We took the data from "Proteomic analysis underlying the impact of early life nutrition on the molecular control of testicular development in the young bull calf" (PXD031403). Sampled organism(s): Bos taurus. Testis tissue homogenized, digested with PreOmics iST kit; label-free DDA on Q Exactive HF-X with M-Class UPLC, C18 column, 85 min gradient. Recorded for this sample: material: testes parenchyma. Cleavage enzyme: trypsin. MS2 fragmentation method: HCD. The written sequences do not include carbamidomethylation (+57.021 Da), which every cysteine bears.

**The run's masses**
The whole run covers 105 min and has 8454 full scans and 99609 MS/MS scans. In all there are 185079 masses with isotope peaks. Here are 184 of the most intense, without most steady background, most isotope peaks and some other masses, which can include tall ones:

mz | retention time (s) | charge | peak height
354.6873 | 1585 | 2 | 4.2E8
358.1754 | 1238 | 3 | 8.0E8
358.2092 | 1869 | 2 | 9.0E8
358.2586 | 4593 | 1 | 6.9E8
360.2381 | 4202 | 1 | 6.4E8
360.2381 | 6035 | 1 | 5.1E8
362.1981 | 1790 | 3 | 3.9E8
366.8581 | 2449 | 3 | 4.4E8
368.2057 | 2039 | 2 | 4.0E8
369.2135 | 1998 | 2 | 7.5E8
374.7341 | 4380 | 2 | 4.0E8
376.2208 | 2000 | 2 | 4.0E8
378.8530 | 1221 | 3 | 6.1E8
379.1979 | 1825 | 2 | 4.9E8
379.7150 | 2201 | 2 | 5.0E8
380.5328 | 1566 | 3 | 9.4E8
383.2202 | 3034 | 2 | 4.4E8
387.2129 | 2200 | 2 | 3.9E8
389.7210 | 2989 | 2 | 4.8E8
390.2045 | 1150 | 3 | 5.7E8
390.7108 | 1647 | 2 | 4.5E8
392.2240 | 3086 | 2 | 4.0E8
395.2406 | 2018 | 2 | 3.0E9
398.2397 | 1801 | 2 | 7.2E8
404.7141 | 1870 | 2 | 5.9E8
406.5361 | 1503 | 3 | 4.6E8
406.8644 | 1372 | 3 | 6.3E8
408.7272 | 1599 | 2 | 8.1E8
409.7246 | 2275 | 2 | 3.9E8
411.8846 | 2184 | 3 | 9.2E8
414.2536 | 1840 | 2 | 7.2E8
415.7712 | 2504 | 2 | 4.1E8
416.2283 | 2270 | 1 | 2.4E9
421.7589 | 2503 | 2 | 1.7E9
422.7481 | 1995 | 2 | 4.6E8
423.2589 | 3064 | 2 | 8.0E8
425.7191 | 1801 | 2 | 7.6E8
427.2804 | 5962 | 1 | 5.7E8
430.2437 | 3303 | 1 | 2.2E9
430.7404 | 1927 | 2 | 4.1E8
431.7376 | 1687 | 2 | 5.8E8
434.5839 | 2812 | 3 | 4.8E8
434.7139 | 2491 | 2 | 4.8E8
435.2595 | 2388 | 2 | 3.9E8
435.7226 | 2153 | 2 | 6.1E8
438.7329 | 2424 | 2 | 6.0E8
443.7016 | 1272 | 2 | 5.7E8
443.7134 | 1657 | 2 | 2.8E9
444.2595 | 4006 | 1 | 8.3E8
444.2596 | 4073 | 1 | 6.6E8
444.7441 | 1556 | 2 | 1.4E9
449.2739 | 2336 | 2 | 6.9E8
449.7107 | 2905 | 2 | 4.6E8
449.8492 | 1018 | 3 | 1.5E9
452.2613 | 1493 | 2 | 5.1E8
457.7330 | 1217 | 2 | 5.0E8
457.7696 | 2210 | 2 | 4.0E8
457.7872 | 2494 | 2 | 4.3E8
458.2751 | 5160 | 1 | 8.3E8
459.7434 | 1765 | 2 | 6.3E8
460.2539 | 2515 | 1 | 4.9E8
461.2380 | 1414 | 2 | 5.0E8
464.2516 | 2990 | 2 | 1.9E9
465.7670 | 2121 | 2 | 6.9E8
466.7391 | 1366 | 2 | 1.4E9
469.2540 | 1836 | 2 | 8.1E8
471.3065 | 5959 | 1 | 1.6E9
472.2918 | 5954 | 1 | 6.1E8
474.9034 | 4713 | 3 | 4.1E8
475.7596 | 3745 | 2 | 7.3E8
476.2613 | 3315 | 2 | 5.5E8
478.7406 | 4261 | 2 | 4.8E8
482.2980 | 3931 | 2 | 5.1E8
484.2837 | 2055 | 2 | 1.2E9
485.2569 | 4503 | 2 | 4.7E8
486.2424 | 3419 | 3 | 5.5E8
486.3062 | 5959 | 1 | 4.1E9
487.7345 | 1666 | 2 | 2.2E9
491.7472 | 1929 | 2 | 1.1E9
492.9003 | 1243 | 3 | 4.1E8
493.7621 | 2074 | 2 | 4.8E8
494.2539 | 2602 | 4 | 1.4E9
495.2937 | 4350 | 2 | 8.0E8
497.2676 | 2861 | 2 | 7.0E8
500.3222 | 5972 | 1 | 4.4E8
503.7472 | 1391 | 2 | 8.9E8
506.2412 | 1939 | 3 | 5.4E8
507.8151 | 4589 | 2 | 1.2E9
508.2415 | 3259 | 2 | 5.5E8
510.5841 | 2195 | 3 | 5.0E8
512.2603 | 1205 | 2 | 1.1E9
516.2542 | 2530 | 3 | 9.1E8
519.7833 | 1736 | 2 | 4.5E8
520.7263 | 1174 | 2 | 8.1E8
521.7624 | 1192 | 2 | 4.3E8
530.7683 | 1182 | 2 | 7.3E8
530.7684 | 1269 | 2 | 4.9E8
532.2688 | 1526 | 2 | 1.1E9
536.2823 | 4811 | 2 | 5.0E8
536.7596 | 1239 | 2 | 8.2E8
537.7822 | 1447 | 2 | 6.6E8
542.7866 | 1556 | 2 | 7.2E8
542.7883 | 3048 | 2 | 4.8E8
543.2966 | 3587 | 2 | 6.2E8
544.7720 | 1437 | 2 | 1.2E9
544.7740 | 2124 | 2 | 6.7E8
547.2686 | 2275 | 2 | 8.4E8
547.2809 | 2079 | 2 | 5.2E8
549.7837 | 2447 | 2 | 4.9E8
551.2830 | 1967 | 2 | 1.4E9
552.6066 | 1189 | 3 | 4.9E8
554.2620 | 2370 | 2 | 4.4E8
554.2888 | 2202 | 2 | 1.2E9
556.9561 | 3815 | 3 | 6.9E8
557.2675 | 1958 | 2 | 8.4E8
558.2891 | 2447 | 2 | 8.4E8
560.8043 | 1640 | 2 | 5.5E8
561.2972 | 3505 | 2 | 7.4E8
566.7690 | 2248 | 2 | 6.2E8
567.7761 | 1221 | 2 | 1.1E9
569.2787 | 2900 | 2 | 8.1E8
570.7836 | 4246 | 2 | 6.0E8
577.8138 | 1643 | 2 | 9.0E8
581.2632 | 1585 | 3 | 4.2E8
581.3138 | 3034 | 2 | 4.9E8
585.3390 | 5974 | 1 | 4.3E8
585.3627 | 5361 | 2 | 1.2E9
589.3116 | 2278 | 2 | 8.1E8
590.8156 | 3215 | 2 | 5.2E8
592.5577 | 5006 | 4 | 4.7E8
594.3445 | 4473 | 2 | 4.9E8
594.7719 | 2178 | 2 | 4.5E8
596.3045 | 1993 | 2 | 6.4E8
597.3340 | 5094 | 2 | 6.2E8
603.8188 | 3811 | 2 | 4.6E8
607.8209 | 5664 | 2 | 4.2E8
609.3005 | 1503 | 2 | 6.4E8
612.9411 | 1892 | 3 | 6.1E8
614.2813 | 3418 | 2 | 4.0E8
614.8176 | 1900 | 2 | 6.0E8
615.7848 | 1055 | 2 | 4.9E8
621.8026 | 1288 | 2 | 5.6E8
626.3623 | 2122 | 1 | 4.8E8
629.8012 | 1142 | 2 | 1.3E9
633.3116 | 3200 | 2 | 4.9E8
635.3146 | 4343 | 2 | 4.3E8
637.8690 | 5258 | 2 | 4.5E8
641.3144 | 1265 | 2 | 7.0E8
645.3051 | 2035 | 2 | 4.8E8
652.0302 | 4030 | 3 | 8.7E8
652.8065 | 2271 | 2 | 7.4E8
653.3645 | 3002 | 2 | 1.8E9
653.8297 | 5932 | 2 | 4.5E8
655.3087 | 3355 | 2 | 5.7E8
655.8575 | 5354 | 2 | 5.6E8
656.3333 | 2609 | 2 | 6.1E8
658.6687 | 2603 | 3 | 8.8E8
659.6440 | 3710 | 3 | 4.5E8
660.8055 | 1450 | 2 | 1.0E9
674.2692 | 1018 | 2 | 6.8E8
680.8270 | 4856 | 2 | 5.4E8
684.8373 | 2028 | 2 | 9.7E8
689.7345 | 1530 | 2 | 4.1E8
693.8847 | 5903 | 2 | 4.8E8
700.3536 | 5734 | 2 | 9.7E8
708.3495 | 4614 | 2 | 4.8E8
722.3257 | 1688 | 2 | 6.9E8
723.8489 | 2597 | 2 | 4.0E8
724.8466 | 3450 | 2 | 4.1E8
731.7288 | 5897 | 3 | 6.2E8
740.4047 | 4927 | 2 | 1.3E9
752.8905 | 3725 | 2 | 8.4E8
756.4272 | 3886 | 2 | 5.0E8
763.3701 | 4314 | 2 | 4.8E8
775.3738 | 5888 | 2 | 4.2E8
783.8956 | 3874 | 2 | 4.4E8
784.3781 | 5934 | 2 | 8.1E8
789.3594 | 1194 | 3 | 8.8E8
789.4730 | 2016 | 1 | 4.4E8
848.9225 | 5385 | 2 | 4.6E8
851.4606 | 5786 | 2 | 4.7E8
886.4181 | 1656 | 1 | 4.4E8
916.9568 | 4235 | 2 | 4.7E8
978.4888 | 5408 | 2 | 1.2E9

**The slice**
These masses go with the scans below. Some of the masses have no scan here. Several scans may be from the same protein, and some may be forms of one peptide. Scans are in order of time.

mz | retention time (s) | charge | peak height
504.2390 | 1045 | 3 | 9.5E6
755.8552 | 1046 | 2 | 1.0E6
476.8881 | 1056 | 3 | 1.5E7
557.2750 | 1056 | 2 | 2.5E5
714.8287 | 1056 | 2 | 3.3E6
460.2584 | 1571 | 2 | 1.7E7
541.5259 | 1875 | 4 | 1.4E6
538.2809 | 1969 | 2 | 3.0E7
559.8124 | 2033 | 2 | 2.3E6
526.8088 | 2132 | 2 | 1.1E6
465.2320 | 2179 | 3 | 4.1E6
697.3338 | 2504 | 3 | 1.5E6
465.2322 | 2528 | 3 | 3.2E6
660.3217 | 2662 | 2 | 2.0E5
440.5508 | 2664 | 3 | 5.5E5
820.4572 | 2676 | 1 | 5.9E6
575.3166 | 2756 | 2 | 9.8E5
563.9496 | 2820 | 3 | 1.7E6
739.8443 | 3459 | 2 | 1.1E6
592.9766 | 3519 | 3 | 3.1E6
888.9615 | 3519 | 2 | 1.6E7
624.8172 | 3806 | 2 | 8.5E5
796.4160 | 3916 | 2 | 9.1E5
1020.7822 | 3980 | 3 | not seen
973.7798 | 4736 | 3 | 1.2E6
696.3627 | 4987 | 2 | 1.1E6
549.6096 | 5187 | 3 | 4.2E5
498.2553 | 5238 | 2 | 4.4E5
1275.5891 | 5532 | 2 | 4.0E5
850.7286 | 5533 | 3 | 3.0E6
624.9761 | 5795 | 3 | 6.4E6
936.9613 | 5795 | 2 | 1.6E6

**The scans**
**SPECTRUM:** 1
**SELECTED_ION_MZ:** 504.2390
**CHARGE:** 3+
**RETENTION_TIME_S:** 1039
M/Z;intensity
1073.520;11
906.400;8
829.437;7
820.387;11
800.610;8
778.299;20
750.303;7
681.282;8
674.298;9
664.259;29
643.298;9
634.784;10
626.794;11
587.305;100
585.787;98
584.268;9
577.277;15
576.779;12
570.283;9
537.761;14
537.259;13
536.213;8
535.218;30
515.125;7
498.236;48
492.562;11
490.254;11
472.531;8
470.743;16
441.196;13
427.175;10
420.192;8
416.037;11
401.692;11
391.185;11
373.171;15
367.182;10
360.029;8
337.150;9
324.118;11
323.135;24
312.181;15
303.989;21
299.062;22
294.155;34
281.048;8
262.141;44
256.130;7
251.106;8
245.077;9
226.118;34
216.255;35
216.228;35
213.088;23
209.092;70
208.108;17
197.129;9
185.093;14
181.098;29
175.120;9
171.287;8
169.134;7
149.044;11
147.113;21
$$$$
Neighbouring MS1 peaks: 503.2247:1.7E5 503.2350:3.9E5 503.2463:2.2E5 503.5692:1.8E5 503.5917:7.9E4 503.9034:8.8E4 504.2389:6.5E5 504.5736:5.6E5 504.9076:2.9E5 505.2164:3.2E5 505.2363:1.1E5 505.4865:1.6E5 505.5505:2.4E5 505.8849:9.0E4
Putative IDs:
#1 QPDPDENKPVEDK: secure, 99%
Source protein: Calpastatin (Q9XSX1)
Explained peaks: 147.11 is y1; 169.13 is PV-CO internal; 185.09 is PD-CO internal; 197.13 is PV internal; 208.11 is b2-H2O; 209.09 is b2-NH3; 213.09 is PD internal; 226.12 is b2; 245.08 is DE internal; 262.14 is y2; 294.16 is y5^2; 323.14 is b3-H2O; 324.12 is b3-NH3; 373.17 is y3-H2O; 391.19 is y3; 420.19 is b4-H2O; 441.20 is PVED internal; 470.74 is y8-H2O^2; 490.25 is y4; 498.24 is precursor-H2O^3; 535.22 is b5-H2O; 537.26 is y9^2; 537.76 is y9^2 M+1; 570.28 is y5-NH3; 576.78 is y10-H2O^2; 577.28 is y10-NH3^2; 584.27 is PDENK internal; 585.79 is y10^2; 587.31 is y5; 634.78 is y11-NH3^2; 643.30 is y11^2; 664.26 is b6-H2O; 674.30 is b12-NH3^2; 778.30 is b7-H2O; 829.44 is y7; 906.40 is b8-H2O; 1073.52 is y9

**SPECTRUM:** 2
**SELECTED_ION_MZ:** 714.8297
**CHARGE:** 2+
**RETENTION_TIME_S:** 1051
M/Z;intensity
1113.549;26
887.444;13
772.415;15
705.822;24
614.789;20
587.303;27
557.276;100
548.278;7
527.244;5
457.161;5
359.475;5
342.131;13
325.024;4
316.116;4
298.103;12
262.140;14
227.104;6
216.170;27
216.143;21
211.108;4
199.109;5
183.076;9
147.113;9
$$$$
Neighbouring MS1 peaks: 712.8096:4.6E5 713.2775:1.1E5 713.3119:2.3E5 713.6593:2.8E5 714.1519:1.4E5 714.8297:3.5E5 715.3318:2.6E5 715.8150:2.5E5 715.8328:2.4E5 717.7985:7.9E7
Putative IDs:
#1 EADPEDGKPVEDK: secure, 99%
Source protein: Calpastatin (Q9XSX1)
Explained peaks: 147.11 is y1; 183.08 is b2-H2O; 199.11 is PE-CO internal; 227.10 is PE internal; 262.14 is y2; 298.10 is b3-H2O; 316.12 is b3; 342.13 is DPE internal; 457.16 is DPED internal; 527.24 is PEDGK internal; 548.28 is y10-H2O^2; 557.28 is y10^2; 587.30 is y5; 614.79 is y11^2; 705.82 is precursor-H2O^2; 772.42 is y7; 887.44 is y8; 1113.55 is y10

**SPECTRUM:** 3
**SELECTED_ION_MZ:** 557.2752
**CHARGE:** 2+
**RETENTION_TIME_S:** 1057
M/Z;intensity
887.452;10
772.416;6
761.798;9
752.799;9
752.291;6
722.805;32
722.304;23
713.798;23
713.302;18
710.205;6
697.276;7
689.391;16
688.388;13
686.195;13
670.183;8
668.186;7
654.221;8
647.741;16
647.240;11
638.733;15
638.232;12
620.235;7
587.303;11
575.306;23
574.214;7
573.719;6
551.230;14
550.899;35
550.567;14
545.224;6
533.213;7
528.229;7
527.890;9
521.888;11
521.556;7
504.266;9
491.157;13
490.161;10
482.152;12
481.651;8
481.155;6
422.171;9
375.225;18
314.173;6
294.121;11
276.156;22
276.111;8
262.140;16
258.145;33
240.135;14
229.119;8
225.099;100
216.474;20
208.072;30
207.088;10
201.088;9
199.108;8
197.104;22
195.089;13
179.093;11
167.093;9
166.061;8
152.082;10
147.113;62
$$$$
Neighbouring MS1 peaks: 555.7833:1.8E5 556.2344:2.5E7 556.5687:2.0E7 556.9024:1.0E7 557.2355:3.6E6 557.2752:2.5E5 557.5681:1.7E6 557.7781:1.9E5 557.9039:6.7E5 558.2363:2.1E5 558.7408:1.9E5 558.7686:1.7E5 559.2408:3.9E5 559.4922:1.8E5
Against scan 2, this peptide measures about 315.11 Da lighter. The two peak together, so the shorter may have broken off the longer in the ion source. Recurring here: scan 2's y1, y2, y5, y7 and y8.
Putative IDs:
#1 PEDGKPVEDK: favoured, 75%
#2 other: outside chance, 25%
Source protein: Calpastatin (Q9XSX1), if the peptide is right
Explained peaks: 147.11 is y1; 199.11 is a2; 262.14 is y2; 587.30 is y5; 772.42 is y7; 887.45 is y8

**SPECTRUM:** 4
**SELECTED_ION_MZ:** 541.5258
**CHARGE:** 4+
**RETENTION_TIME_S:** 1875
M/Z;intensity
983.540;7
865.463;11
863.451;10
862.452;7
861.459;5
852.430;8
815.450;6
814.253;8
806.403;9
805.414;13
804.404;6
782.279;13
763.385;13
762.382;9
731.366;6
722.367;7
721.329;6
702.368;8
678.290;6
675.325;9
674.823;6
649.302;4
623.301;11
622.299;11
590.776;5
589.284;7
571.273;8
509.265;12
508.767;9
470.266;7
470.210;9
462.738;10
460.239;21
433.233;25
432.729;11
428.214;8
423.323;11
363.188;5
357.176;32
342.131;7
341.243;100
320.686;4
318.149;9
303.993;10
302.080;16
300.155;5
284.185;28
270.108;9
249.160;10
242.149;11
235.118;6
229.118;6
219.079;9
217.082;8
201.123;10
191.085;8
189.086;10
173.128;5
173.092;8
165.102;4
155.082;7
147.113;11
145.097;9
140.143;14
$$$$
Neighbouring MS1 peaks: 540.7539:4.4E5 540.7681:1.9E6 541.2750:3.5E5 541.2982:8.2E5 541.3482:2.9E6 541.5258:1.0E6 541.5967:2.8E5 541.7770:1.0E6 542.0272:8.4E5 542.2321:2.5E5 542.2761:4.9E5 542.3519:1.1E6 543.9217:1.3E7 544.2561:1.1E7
Putative IDs:
#1 ATSTVPHHPHDPALIEPSEK: probable, 90%
Source protein: Kinase (ITPKB, A0AAA9SKL1)
Explained peaks: 145.10 is a2; 147.11 is y1; 155.08 is b2-H2O; 173.09 is b2; 363.19 is y3; 460.24 is b5; 571.27 is y5-H2O; 589.28 is y5; 590.78 is b11^2; 674.82 is b13^2; 675.33 is b13^2 M+1; 702.37 is y6; 722.37 is b14-H2O^2; 731.37 is b14^2; 815.45 is y7; 852.43 is b16^2; 983.54 is y9

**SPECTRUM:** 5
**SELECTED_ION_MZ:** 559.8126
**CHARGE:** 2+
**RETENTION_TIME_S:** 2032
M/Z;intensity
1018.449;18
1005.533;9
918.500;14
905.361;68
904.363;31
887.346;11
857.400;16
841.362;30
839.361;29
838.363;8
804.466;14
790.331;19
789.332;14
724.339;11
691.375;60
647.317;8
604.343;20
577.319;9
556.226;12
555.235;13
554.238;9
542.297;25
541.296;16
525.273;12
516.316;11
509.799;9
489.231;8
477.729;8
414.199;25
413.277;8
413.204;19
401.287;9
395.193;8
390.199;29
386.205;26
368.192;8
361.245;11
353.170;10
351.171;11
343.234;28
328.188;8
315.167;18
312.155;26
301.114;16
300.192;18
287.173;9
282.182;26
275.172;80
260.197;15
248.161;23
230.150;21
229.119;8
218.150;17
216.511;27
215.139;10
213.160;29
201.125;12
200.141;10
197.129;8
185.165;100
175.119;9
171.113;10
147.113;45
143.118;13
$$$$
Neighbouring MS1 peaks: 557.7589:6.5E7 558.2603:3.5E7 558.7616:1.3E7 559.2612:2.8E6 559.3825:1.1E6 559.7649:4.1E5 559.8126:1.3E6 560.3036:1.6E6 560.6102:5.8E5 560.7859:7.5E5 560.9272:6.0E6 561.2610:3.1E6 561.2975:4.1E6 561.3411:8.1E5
Putative IDs:
#1 LSNLSSATVAR: probable, 90%
Source protein: Cancer/testis antigen family 147, member B1 (CT47B1, A0A3Q1LJC7)
Explained peaks: 175.12 is y1; 201.13 is b2; 287.17 is a3; 315.17 is b3; 604.34 is y6; 691.38 is y7; 804.47 is y8; 918.50 is y9; 1005.53 is y10

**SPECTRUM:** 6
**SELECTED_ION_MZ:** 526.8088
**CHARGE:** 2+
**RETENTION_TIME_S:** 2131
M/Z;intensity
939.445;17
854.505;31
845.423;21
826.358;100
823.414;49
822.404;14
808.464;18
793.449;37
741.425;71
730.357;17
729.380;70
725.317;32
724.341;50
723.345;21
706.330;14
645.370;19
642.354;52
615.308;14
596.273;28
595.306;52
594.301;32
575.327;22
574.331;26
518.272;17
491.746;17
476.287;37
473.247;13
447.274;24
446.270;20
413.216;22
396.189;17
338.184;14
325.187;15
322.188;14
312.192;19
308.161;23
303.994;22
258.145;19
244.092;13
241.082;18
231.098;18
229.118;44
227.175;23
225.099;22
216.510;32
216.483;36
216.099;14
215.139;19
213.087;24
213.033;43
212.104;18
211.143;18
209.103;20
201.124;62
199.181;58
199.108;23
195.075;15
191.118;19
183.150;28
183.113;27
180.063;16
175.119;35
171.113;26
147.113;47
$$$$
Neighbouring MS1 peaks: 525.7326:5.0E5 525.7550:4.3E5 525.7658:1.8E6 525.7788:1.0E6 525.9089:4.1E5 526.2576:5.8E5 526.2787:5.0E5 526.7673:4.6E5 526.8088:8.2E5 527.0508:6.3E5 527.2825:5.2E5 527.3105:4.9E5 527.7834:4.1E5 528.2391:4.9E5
Putative IDs:
#1 TPIVTLSGHK: secure, 99%
Source protein: Ribosome biogenesis protein WDR12 (WDR12, Q0VC24)
Explained peaks: 147.11 is y1; 171.11 is a2; 199.11 is b2; 312.19 is b3; 476.29 is y9^2; 642.35 is y6; 741.43 is y7; 854.51 is y8

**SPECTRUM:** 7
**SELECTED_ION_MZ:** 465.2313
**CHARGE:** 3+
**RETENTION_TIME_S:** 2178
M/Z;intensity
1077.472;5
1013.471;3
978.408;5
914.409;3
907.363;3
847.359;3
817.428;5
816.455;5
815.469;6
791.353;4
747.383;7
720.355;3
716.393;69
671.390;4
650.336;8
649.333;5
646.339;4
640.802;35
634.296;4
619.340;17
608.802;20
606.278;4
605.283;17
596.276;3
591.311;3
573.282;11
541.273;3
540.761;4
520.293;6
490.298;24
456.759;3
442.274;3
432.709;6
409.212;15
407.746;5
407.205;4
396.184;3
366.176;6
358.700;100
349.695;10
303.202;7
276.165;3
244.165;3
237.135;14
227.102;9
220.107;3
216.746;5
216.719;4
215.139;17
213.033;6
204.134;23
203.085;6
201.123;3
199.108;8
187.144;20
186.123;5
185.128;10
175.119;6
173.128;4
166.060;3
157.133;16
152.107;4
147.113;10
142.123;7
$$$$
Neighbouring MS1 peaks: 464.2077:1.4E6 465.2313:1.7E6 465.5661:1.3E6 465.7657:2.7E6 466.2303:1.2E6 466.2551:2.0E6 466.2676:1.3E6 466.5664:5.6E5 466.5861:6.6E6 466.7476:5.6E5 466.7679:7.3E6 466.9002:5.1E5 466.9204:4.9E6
Putative IDs:
#1 LAEM[Oxidation]DRDLMVGK: probable, 85%
#2 LAEMDRDLM[Oxidation]VGK: outside chance, 15%
Localization is not certain.
Source protein: Protein LZIC (LZIC, Q3SZ96)
Explained peaks for the first candidate: 147.11 is y1; 152.11 is y3^2; 157.13 is a2; 185.13 is b2; 186.12 is y2-H2O; 204.13 is y2; 303.20 is y3; 540.76 is y9^2; 573.28 is y10-CH4SO^2; 596.28 is y10-H2O^2; 605.28 is y10^2; 608.80 is y11-CH4SO^2; 640.80 is y11^2; 847.36 is b7

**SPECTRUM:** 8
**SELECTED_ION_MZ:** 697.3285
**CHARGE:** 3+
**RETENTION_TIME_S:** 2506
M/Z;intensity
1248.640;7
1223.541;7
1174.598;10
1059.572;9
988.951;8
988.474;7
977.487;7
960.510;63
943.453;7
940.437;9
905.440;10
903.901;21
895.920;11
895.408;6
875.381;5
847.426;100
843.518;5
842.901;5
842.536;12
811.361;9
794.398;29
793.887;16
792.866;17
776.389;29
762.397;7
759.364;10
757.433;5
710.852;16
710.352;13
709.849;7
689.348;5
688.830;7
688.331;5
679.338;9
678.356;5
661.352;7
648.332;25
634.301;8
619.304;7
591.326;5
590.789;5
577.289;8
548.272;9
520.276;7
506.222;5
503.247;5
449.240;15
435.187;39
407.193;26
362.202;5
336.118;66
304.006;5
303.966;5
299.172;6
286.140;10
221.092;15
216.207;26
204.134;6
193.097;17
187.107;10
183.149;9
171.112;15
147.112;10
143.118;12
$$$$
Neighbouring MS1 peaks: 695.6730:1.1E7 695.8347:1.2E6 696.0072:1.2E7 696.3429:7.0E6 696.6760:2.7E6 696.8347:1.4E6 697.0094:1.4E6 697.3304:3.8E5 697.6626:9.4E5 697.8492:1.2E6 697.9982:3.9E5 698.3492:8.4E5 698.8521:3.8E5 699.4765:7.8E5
Putative IDs:
#1 LGLGGATEPHDSHSDDSPLGK: probable, 90%
Source protein: Zinc transporter ZIP4 (SLC39A4, Q1KZG0)
Explained peaks: 143.12 is a2; 147.11 is y1; 171.11 is b2; 187.11 is y2-NH3; 204.13 is y2; 811.36 is y15^2; 875.38 is y17^2; 903.90 is y18^2; 988.95 is y20^2
Likely also present: GYDVIAQAQSGTGK (2+), giving 221.09 is b2; 336.12 is b3; 362.20 is y4; 435.19 is b4; 548.27 is b5; 577.29 is y6; 619.30 is b6; 648.33 is y7; 776.39 is y8; 847.43 is y9; 960.51 is y10; 1059.57 is y11; 1174.60 is y12

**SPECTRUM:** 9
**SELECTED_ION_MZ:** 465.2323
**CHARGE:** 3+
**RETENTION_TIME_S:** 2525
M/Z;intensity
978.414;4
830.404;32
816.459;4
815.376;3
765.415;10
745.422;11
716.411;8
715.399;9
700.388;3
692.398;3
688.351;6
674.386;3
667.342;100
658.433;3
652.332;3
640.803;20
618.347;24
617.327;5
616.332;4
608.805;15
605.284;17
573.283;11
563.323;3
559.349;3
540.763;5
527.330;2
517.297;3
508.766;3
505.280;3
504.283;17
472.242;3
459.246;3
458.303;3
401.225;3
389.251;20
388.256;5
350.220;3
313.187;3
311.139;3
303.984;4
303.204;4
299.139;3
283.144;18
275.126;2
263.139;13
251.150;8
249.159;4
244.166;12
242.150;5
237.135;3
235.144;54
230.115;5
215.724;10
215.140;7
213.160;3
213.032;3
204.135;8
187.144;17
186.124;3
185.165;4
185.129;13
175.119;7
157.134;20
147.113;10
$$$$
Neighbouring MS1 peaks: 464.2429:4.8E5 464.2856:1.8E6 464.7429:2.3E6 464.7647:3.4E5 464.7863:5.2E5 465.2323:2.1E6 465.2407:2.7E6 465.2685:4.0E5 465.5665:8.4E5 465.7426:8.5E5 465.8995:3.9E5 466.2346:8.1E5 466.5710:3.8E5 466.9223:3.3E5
The same precursor as scan 7, but 6 min later. A modification may sit on another residue here, which would move the fragments between the two sites. Recurring here: scan 7's b2, y1, y2, y3, y9^2, y10^2 and y11^2.
Putative IDs:
#1 LAEMDRDLM[Oxidation]VGK: probable, 90%
#2 LAEM[Oxidation]DRDLMVGK: outside chance, 10%
Localization is not certain.
Source protein: Protein LZIC (LZIC, Q3SZ96)
Explained peaks for the first candidate: 147.11 is y1; 157.13 is a2; 185.13 is b2; 186.12 is y2-H2O; 204.14 is y2; 303.20 is y3; 508.77 is y9-CH4SO^2; 540.76 is y9^2; 563.32 is y5; 573.28 is y10-CH4SO^2; 605.28 is y10^2; 608.81 is y11-CH4SO^2; 640.80 is y11^2

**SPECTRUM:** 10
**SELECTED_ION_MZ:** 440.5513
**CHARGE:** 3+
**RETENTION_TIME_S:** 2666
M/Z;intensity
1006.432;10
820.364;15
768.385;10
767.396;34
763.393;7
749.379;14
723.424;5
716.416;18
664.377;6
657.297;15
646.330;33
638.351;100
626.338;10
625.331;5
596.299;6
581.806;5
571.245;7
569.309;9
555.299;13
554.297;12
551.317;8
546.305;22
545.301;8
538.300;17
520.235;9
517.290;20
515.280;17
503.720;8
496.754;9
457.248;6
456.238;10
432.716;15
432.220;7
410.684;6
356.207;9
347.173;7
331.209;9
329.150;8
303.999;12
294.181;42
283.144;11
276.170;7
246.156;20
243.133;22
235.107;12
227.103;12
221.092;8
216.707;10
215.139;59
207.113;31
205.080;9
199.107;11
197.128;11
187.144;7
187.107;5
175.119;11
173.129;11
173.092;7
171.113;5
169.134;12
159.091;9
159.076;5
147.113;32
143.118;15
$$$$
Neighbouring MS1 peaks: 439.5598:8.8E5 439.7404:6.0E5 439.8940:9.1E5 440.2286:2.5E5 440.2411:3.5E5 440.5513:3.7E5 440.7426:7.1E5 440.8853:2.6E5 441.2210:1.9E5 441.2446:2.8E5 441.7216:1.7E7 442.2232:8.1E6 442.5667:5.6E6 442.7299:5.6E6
Putative IDs:
#1 LTVWYHSEER: secure, 99%
Source protein: Extended synaptotagmin-1 (ESYT1, A0JN43)
Explained peaks: 159.09 is Imm-W; 175.12 is y1; 187.14 is a2; 197.13 is b2-H2O; 215.14 is b2; 329.15 is y5^2; 410.68 is y6^2; 503.72 is y7^2; 520.24 is y4; 657.30 is y5; 820.36 is y6; 1006.43 is y7

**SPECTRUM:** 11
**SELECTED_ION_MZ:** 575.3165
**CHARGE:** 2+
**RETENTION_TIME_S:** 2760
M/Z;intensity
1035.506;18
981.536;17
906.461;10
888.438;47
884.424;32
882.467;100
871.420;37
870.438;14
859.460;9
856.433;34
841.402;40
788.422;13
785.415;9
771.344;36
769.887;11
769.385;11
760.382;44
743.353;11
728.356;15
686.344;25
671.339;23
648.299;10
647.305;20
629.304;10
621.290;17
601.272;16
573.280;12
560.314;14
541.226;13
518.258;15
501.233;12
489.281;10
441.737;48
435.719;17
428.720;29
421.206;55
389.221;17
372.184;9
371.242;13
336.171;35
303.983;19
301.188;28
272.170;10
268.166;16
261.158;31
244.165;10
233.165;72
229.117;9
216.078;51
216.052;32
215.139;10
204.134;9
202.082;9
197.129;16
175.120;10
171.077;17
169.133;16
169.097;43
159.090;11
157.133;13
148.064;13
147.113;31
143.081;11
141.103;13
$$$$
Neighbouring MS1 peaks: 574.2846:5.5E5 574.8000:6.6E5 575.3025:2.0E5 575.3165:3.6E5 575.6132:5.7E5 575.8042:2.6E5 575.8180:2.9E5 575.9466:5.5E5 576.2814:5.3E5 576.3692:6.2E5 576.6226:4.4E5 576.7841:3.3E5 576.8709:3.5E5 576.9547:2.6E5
Putative IDs:
#1 APVPVAEDVPR: secure, 99%
Source protein: Calpastatin (Q9XSX1)
Explained peaks: 141.10 is a2; 169.10 is b2; 175.12 is y1; 268.17 is b3; 272.17 is y2; 371.24 is y3; 441.74 is y8^2; 686.34 is y6; 785.42 is y7; 882.47 is y8; 981.54 is y9

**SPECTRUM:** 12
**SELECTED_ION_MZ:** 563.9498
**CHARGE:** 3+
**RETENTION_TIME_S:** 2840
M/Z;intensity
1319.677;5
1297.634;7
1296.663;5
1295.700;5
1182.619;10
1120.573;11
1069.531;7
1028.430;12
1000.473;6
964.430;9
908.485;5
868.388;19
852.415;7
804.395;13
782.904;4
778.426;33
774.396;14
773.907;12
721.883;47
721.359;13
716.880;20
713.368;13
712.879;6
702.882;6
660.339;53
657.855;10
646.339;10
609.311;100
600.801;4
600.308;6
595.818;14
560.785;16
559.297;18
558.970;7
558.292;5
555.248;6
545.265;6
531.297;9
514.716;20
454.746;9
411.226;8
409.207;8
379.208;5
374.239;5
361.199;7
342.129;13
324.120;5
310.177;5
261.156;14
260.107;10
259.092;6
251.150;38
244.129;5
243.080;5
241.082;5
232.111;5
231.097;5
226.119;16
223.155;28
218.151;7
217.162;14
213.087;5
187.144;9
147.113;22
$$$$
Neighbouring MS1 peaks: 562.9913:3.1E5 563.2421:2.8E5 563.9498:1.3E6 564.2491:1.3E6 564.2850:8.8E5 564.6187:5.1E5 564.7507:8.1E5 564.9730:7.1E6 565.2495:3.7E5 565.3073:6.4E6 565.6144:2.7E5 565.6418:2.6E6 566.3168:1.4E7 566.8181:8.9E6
Putative IDs:
#1 EETIPPDYRLEEAK: probable, 90%
Source protein: Calpastatin (Q9XSX1)
Explained peaks: 147.11 is y1; 218.15 is y2; 231.10 is a2; 241.08 is b2-H2O; 259.09 is b2; 342.13 is b3-H2O; 454.75 is y7^2; 560.79 is y9^2; 600.31 is y10-H2O^2; 600.80 is y10-NH3^2; 609.31 is y10^2; 908.49 is y7; 1120.57 is y9
Likely also present: VCM[Oxidation]YFTYK (2+), giving 260.11 is b2; 310.18 is y2; 411.23 is y3; 558.29 is y4; 721.36 is y5; 868.39 is y6

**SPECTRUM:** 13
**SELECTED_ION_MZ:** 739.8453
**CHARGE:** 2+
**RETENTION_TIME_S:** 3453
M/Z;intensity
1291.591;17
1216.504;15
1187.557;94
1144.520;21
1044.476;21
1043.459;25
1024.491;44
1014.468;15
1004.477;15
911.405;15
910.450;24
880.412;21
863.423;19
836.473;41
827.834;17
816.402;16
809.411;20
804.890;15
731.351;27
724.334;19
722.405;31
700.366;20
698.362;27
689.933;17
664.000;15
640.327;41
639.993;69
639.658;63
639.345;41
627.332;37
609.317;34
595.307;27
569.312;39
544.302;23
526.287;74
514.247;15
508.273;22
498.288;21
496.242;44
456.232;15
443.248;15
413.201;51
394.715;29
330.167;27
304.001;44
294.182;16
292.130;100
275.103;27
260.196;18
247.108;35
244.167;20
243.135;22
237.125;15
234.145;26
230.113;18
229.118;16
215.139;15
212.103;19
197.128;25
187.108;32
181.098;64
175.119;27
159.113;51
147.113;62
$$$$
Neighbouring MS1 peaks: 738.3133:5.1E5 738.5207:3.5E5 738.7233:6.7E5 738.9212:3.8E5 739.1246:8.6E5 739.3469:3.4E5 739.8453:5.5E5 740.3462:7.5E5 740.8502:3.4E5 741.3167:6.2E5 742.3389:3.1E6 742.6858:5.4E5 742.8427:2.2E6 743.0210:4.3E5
Putative IDs:
#1 YQYNTDVVFDSK: secure, 99%
Source protein: Pantetheinase (VNN1, Q58CQ9)
Explained peaks: 147.11 is y1; 234.15 is y2; 275.10 is b2-NH3; 292.13 is b2; 496.24 is y4; 595.31 is y5; 809.41 is y7; 910.45 is y8; 1024.49 is y9; 1187.56 is y10

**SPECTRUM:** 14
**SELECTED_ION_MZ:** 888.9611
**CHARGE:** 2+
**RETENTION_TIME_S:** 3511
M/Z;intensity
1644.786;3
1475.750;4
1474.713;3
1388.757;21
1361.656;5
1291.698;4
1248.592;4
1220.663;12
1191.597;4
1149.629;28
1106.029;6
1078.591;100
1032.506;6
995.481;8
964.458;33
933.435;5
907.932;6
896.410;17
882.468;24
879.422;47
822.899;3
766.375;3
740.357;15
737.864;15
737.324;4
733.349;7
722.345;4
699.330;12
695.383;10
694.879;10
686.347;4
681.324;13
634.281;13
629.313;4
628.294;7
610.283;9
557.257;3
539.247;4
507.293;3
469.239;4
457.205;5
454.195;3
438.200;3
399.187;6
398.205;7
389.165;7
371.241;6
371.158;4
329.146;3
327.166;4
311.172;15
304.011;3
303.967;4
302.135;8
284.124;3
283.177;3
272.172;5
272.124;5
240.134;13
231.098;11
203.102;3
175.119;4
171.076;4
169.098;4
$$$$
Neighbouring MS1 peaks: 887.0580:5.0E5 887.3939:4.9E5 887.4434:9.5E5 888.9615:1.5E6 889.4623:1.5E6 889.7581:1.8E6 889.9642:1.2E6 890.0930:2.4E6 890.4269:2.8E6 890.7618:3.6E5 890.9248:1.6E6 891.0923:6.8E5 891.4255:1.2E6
Compared with scan 11, this peptide measures about 627.29 Da heavier. The peaks in common include scan 11's y1, y2, y3, y6 and y8.
Putative IDs:
#1 TEASPAAAPVPVAEDVPR: secure, 99%
Source protein: Calpastatin (Q9XSX1)
Explained peaks: 169.10 is PA internal; 175.12 is y1; 203.10 is a2; 231.10 is b2; 240.13 is PAA internal; 272.17 is y2; 284.12 is b3-H2O; 302.14 is b3; 311.17 is PAAA internal; 327.17 is ASPA internal; 371.16 is b4-H2O; 371.24 is y3; 389.17 is b4; 469.24 is y4-NH3; 507.29 is PAAAPV internal; 539.25 is b6-H2O; 557.26 is b6; 610.28 is b7-H2O; 628.29 is b7; 681.32 is b8-H2O; 686.35 is y6; 694.88 is y14^2; 695.38 is y14^2 M+1; 699.33 is b8; 882.47 is y8; 1078.59 is y10; 1149.63 is y11; 1220.66 is y12; 1291.70 is y13; 1388.76 is y14

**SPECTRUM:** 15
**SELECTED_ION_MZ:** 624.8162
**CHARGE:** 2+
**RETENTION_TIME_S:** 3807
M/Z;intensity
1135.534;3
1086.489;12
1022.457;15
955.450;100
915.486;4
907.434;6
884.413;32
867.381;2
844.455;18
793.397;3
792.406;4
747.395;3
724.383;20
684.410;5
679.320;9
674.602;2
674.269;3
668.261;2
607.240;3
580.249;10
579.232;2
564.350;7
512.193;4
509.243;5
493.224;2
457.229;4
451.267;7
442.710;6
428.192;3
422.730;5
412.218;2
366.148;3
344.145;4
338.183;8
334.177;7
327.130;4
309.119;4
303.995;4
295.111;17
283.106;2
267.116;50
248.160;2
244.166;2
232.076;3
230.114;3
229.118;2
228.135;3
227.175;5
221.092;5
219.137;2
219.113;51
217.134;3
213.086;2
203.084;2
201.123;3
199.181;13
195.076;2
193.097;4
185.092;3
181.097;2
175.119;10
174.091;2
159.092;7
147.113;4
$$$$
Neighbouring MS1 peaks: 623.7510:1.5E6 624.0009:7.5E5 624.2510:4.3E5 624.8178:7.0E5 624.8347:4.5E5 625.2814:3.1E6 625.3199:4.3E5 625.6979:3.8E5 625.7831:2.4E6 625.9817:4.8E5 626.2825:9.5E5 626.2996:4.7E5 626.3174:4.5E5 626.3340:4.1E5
Putative IDs:
#1 LLDDLVSCASR: secure, 99%
Source protein: CD93 molecule (CD93, E1BGJ5)
Explained peaks: 175.12 is y1; 199.18 is a2; 227.18 is b2; 457.23 is b4; 493.22 is y4; 580.25 is y5; 679.32 is y6; 792.41 is y7; 907.43 is y8; 1022.46 is y9; 1135.53 is y10
Likely also present: YMACCLLYR (2+), giving 295.11 is b2; 338.18 is y2; 366.15 is b3; 451.27 is y3; 564.35 is y4; 724.38 is y5; 884.41 is y6; 955.45 is y7; 1086.49 is y8

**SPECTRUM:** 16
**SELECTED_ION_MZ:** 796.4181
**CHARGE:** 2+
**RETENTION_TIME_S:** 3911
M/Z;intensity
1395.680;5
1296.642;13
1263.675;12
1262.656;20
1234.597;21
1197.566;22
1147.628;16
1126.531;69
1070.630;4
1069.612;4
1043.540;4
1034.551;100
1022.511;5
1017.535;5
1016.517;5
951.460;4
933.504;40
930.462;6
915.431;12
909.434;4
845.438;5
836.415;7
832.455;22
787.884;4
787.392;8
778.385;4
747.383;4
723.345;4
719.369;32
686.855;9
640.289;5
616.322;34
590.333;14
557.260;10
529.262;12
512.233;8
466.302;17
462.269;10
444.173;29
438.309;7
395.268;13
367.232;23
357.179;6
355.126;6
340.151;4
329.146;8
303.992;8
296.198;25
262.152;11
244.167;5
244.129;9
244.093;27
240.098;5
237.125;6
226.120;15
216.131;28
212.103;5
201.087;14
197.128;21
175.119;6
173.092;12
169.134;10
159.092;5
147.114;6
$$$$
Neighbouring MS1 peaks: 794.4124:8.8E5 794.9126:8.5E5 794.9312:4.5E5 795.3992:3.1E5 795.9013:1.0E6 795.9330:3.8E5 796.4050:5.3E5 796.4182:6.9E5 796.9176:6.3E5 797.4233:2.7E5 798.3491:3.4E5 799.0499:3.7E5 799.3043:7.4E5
Putative IDs:
#1 VPVVAPNPSDPWTGR: secure, 99%
Source protein: E3 ubiquitin-protein ligase CBL (CBL, A0A3Q1LN00)
Explained peaks: 159.09 is Imm-W; 169.13 is a2; 175.12 is y1; 197.13 is b2; 296.20 is b3; 367.23 is PVVA internal; 395.27 is b4; 438.31 is a5; 466.30 is b5; 616.32 is y5; 915.43 is y8; 1126.53 is y10; 1197.57 is y11; 1296.64 is y12

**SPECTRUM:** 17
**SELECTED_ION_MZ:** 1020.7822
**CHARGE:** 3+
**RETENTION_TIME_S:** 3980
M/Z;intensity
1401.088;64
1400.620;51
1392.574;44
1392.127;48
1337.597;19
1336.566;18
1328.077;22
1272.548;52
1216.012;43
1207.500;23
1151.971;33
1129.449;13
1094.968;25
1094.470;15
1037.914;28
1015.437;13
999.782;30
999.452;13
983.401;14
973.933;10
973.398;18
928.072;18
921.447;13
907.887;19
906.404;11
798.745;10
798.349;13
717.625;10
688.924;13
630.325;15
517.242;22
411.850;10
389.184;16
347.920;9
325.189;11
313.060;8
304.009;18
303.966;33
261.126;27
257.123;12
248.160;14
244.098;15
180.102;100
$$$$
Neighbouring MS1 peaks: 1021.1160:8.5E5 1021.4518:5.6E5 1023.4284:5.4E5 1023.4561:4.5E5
Putative IDs:
#1 LM[Oxidation]QQLQDLEECREELDTDEYEETK: probable, 90%
Source protein: Protein LZIC (LZIC, Q3SZ96)
Explained peaks: 180.10 is y3-H2O^2; 248.16 is y2; 257.12 is QQ internal; 261.13 is b2; 325.19 is b3-CH4SO; 389.18 is b3; 517.24 is b4; 630.33 is b5; 798.35 is y6; 973.40 is y15^2; 999.45 is precursor-CH4SO^3; 999.78 is precursor-CH4SO^3 M+1; 1015.44 is b16-NH3^2; 1037.91 is y16^2; 1094.47 is y17^2; 1094.97 is y17^2 M+1; 1129.45 is y9; 1151.97 is y18^2; 1207.50 is y19-NH3^2; 1216.01 is y19^2; 1272.55 is y20^2; 1328.08 is y21-NH3^2; 1336.57 is y21^2; 1400.62 is y22^2

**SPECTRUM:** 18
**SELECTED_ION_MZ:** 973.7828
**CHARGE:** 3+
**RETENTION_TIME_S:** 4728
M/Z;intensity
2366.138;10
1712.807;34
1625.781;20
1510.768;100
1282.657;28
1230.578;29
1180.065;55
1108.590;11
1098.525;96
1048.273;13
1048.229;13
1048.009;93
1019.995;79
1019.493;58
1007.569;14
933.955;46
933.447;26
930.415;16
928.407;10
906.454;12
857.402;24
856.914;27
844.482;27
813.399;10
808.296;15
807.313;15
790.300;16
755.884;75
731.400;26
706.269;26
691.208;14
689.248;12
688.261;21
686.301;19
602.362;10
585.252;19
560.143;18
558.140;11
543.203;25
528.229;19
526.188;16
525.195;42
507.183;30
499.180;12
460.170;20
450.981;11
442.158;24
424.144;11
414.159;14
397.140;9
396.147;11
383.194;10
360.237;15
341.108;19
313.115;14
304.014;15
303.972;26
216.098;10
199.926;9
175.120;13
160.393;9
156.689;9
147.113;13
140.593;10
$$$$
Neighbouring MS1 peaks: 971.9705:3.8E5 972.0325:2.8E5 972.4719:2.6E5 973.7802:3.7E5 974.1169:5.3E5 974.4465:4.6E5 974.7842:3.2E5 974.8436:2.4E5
Putative IDs:
#1 EDNTTYTGPEVSDPMSSTYIEELGKR: secure, 99%
Source protein: Calpastatin (Q9XSX1)
Explained peaks: 175.12 is y1; 216.10 is NT internal; 341.11 is b3-H2O; 360.24 is y3; 383.19 is GPEV internal; 442.16 is b4-H2O; 460.17 is b4; 528.23 is PEVSD internal; 543.20 is b5-H2O; 602.36 is y5; 706.27 is b6-H2O; 731.40 is y6; 755.88 is y13^2; 807.31 is b7-H2O; 808.30 is b7-NH3; 813.40 is y14^2; 844.48 is y7; 856.91 is y15^2; 906.45 is y16^2; 1007.57 is y8; 1019.49 is y18^2; 1020.00 is y18^2 M+1; 1048.01 is y19^2; 1098.53 is y20^2; 1108.59 is y9; 1180.07 is y21^2; 1230.58 is y22^2; 1282.66 is y11; 1510.77 is y13; 1625.78 is y14; 1712.81 is y15

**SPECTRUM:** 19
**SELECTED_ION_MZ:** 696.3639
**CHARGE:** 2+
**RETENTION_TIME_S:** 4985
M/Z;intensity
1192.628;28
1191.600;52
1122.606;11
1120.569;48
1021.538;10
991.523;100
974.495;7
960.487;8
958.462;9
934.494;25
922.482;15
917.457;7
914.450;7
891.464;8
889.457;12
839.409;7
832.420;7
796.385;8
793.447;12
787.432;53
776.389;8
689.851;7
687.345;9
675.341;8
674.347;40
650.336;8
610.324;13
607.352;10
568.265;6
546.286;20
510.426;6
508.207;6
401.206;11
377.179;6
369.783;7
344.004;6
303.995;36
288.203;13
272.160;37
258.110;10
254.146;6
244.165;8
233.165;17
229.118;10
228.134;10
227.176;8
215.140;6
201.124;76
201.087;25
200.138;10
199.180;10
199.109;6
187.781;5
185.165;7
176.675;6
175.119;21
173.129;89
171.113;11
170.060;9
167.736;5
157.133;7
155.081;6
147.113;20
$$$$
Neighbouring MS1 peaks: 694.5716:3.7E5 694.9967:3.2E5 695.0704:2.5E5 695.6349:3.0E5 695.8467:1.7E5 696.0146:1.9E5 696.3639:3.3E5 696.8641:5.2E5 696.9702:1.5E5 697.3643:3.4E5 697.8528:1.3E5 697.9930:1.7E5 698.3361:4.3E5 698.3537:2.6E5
Putative IDs:
#1 SLAEGFLQEELR: secure, 99%
Source protein: Single-strand selective monofunctional uracil DNA glycosylase (SMUG1, Q59I47)
Explained peaks: 173.13 is a2; 175.12 is y1; 201.09 is AE internal; 201.12 is b2; 244.17 is a3; 254.15 is b3-H2O; 258.11 is QE internal; 272.16 is b3; 288.20 is y2; 401.21 is b4; 546.29 is y4; 674.35 is y5; 787.43 is y6; 934.49 is y7; 958.46 is b9-NH3; 974.50 is y8-NH3; 991.52 is y8; 1120.57 is y9; 1191.60 is y10

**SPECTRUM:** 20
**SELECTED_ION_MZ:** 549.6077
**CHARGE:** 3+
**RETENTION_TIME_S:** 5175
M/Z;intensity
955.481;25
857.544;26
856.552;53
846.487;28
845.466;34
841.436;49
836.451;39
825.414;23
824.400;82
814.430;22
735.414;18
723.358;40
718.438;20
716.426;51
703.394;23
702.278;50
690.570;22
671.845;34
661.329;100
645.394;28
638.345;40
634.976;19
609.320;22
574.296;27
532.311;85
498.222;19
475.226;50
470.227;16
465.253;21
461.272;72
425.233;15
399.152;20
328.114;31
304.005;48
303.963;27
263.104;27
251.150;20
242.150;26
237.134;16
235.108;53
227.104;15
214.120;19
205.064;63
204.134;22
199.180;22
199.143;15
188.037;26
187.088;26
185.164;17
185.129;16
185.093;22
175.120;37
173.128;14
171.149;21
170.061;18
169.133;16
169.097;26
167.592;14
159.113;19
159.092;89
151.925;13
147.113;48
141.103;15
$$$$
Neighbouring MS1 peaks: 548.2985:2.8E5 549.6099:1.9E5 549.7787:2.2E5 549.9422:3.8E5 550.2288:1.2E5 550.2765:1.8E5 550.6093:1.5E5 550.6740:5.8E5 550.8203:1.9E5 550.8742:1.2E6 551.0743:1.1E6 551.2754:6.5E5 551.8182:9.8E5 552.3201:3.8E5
Putative IDs:
#1 GM[Oxidation]VPDDAVEALAGSLGK as its M+1 isotope: secure, 99%
Source protein: Calpastatin (Q9XSX1)
Explained peaks: 147.11 is y1; 159.11 is y3^2; 204.13 is y2; 205.06 is b2; 242.15 is LAG internal; 328.11 is PDD internal; 399.15 is PDDA internal; 461.27 is y5; 498.22 is PDDAV internal; 532.31 is y6; 645.39 is y7; 671.85 is y14^2; 702.28 is b7; 716.43 is y8; 845.47 is y9

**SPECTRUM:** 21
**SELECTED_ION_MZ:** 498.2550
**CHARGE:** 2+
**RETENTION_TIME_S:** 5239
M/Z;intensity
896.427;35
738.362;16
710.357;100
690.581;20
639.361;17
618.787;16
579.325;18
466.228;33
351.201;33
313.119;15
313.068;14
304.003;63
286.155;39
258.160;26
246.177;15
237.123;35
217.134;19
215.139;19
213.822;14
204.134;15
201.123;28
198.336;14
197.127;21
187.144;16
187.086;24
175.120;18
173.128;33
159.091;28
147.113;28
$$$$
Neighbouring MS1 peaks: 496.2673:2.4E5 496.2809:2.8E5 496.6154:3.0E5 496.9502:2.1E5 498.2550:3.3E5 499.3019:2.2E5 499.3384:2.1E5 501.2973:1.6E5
Putative IDs:
#1 VWMIDFGK: secure, 99%
Source protein: Kinase (ITPKB, A0AAA9SKL1)
Explained peaks: 147.11 is y1; 159.09 is Imm-W; 204.13 is y2; 258.16 is a2; 286.16 is b2; 351.20 is y3; 466.23 is y4; 579.33 is y5; 710.36 is y6; 896.43 is y7

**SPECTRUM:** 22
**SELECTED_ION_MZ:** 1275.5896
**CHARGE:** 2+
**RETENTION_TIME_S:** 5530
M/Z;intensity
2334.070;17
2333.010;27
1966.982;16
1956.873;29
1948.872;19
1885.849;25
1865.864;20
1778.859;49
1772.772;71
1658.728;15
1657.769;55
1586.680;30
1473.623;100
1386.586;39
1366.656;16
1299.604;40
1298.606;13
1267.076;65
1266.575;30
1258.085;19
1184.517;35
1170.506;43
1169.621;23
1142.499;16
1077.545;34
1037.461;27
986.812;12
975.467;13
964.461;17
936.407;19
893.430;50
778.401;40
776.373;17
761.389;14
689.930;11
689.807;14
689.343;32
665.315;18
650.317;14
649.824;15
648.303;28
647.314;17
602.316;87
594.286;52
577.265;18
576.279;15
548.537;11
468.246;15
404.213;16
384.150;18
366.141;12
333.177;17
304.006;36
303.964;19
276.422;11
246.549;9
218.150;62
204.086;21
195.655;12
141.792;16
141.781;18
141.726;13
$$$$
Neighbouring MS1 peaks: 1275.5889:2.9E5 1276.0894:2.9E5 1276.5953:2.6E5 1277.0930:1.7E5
Putative IDs:
#1 PLGPNDAIDALSSDFTCSSPTADAK: secure, 99%
Source protein: Calpastatin (Q9XSX1)
Explained peaks: 218.15 is y2; 333.18 is y3; 384.15 is GPND internal; 404.21 is y4; 576.28 is b6-H2O; 577.27 is b6-NH3; 594.29 is b6; 602.32 is y6; 647.31 is b7-H2O; 648.30 is b7-NH3; 665.32 is b7; 689.34 is y7; 761.39 is b8-NH3; 776.37 is y8; 778.40 is b8; 893.43 is b9; 936.41 is y9; 964.46 is b10; 1037.46 is y10; 1077.55 is b11; 1170.51 is y23^2; 1184.52 is y11; 1266.58 is precursor-H2O^2; 1267.08 is precursor-NH3^2; 1366.66 is b14; 1386.59 is y13; 1473.62 is y14; 1586.68 is y15; 1657.77 is y16; 1772.77 is y17; 1885.85 is y18; 1948.87 is b19; 1956.87 is y19; 2333.01 is b23

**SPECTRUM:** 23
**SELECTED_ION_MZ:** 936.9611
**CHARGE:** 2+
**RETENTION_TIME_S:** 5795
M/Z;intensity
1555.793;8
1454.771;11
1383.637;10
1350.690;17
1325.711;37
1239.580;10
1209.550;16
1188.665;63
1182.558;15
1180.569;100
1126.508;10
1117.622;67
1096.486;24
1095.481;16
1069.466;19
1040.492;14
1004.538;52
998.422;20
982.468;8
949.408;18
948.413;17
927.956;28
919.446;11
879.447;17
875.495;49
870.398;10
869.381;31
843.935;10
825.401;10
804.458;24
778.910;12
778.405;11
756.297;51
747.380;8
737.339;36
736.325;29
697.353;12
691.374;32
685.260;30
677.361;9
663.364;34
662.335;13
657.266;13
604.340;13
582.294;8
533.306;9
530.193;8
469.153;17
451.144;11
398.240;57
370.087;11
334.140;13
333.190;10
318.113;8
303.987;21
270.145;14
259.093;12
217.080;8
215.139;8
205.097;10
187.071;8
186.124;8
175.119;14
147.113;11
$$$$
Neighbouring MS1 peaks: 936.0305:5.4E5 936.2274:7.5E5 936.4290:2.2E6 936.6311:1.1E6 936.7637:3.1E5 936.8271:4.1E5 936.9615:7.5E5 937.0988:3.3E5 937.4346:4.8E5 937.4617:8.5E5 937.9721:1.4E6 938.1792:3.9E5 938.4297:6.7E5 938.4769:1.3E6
Putative IDs:
#1 DAMTEHALEALSASLGTR: secure, 99%
Source protein: Calpastatin (Q9XSX1)
Explained peaks: 175.12 is y1; 187.07 is b2; 318.11 is b3; 333.19 is y3; 530.19 is b5-H2O; 533.31 is y5; 604.34 is y6; 657.27 is a6; 663.36 is y13^2; 685.26 is b6; 691.37 is y7; 756.30 is b7; 778.41 is y15^2; 778.91 is y15^2 M+1; 804.46 is y8; 843.94 is y16^2; 869.38 is b8; 875.50 is y9; 879.45 is y17^2; 927.96 is precursor-H2O^2; 998.42 is b9; 1004.54 is y10; 1069.47 is b10; 1117.62 is y11; 1182.56 is b11; 1188.67 is y12; 1325.71 is y13; 1454.77 is y14; 1555.79 is y15

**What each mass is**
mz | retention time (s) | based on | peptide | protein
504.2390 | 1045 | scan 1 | QPDPDENKPVEDK | Calpastatin (Q9XSX1)
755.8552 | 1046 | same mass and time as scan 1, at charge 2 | QPDPDENKPVEDK | Calpastatin (Q9XSX1)
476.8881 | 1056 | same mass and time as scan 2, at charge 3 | EADPEDGKPVEDK | Calpastatin (Q9XSX1)
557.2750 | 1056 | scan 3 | PEDGKPVEDK (uncertain) | Calpastatin (Q9XSX1), if the peptide is right
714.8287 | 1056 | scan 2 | EADPEDGKPVEDK | Calpastatin (Q9XSX1)
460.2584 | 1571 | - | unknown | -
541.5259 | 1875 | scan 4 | ATSTVPHHPHDPALIEPSEK | ITPKB
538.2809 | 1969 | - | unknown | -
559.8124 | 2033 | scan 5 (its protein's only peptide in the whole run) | LSNLSSATVAR | CT47B1 (rests on one peptide)
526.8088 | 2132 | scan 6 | TPIVTLSGHK | WDR12
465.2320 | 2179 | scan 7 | LAEM[Oxidation]DRDLMVGK (site uncertain) | LZIC
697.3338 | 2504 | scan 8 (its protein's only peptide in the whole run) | LGLGGATEPHDSHSDDSPLGK | SLC39A4 (rests on one peptide)
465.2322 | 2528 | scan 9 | LAEMDRDLM[Oxidation]VGK (site uncertain) | LZIC
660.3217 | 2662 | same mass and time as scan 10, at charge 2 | LTVWYHSEER | ESYT1
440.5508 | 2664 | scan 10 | LTVWYHSEER | ESYT1
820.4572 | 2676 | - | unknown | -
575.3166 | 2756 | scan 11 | APVPVAEDVPR | Calpastatin (Q9XSX1)
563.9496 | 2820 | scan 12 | EETIPPDYRLEEAK | Calpastatin (Q9XSX1)
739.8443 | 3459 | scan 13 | YQYNTDVVFDSK | VNN1
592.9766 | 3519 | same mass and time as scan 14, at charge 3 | TEASPAAAPVPVAEDVPR | Calpastatin (Q9XSX1)
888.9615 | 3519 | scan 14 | TEASPAAAPVPVAEDVPR | Calpastatin (Q9XSX1)
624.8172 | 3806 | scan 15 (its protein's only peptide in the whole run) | LLDDLVSCASR | CD93 (rests on one peptide)
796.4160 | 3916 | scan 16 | VPVVAPNPSDPWTGR | CBL
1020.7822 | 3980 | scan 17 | LM[Oxidation]QQLQDLEECREELDTDEYEETK | LZIC
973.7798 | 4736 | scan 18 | EDNTTYTGPEVSDPMSSTYIEELGKR | Calpastatin (Q9XSX1)
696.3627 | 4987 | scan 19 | SLAEGFLQEELR | SMUG1
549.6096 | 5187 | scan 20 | GM[Oxidation]VPDDAVEALAGSLGK as its M+1 isotope | Calpastatin (Q9XSX1)
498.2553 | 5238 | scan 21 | VWMIDFGK | ITPKB
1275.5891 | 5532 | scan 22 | PLGPNDAIDALSSDFTCSSPTADAK | Calpastatin (Q9XSX1)
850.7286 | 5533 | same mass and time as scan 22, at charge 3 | PLGPNDAIDALSSDFTCSSPTADAK | Calpastatin (Q9XSX1)
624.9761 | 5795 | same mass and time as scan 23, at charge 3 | DAMTEHALEALSASLGTR | Calpastatin (Q9XSX1)
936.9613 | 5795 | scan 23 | DAMTEHALEALSASLGTR | Calpastatin (Q9XSX1)

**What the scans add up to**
- Scans 1, 2, 11, 12, 14, 18, 20, 22 and 23: 9 peptides of Calpastatin (Q9XSX1). These scans cover residues 242-267, 295-319, 355-372, 463-480, 498-514, 516-528, 545-558 and 654-666 of its 786 residues. Scan 3 may belong here too.
- Scans 4 and 21: 2 peptides of Kinase (ITPKB, A0AAA9SKL1). These scans cover residues 304-323 and 917-924 of its 970 residues.
- Scans 7, 9 and 17: 2 peptides of Protein LZIC (LZIC, Q3SZ96). These scans cover residues 20-43 and 107-118 of its 196 residues.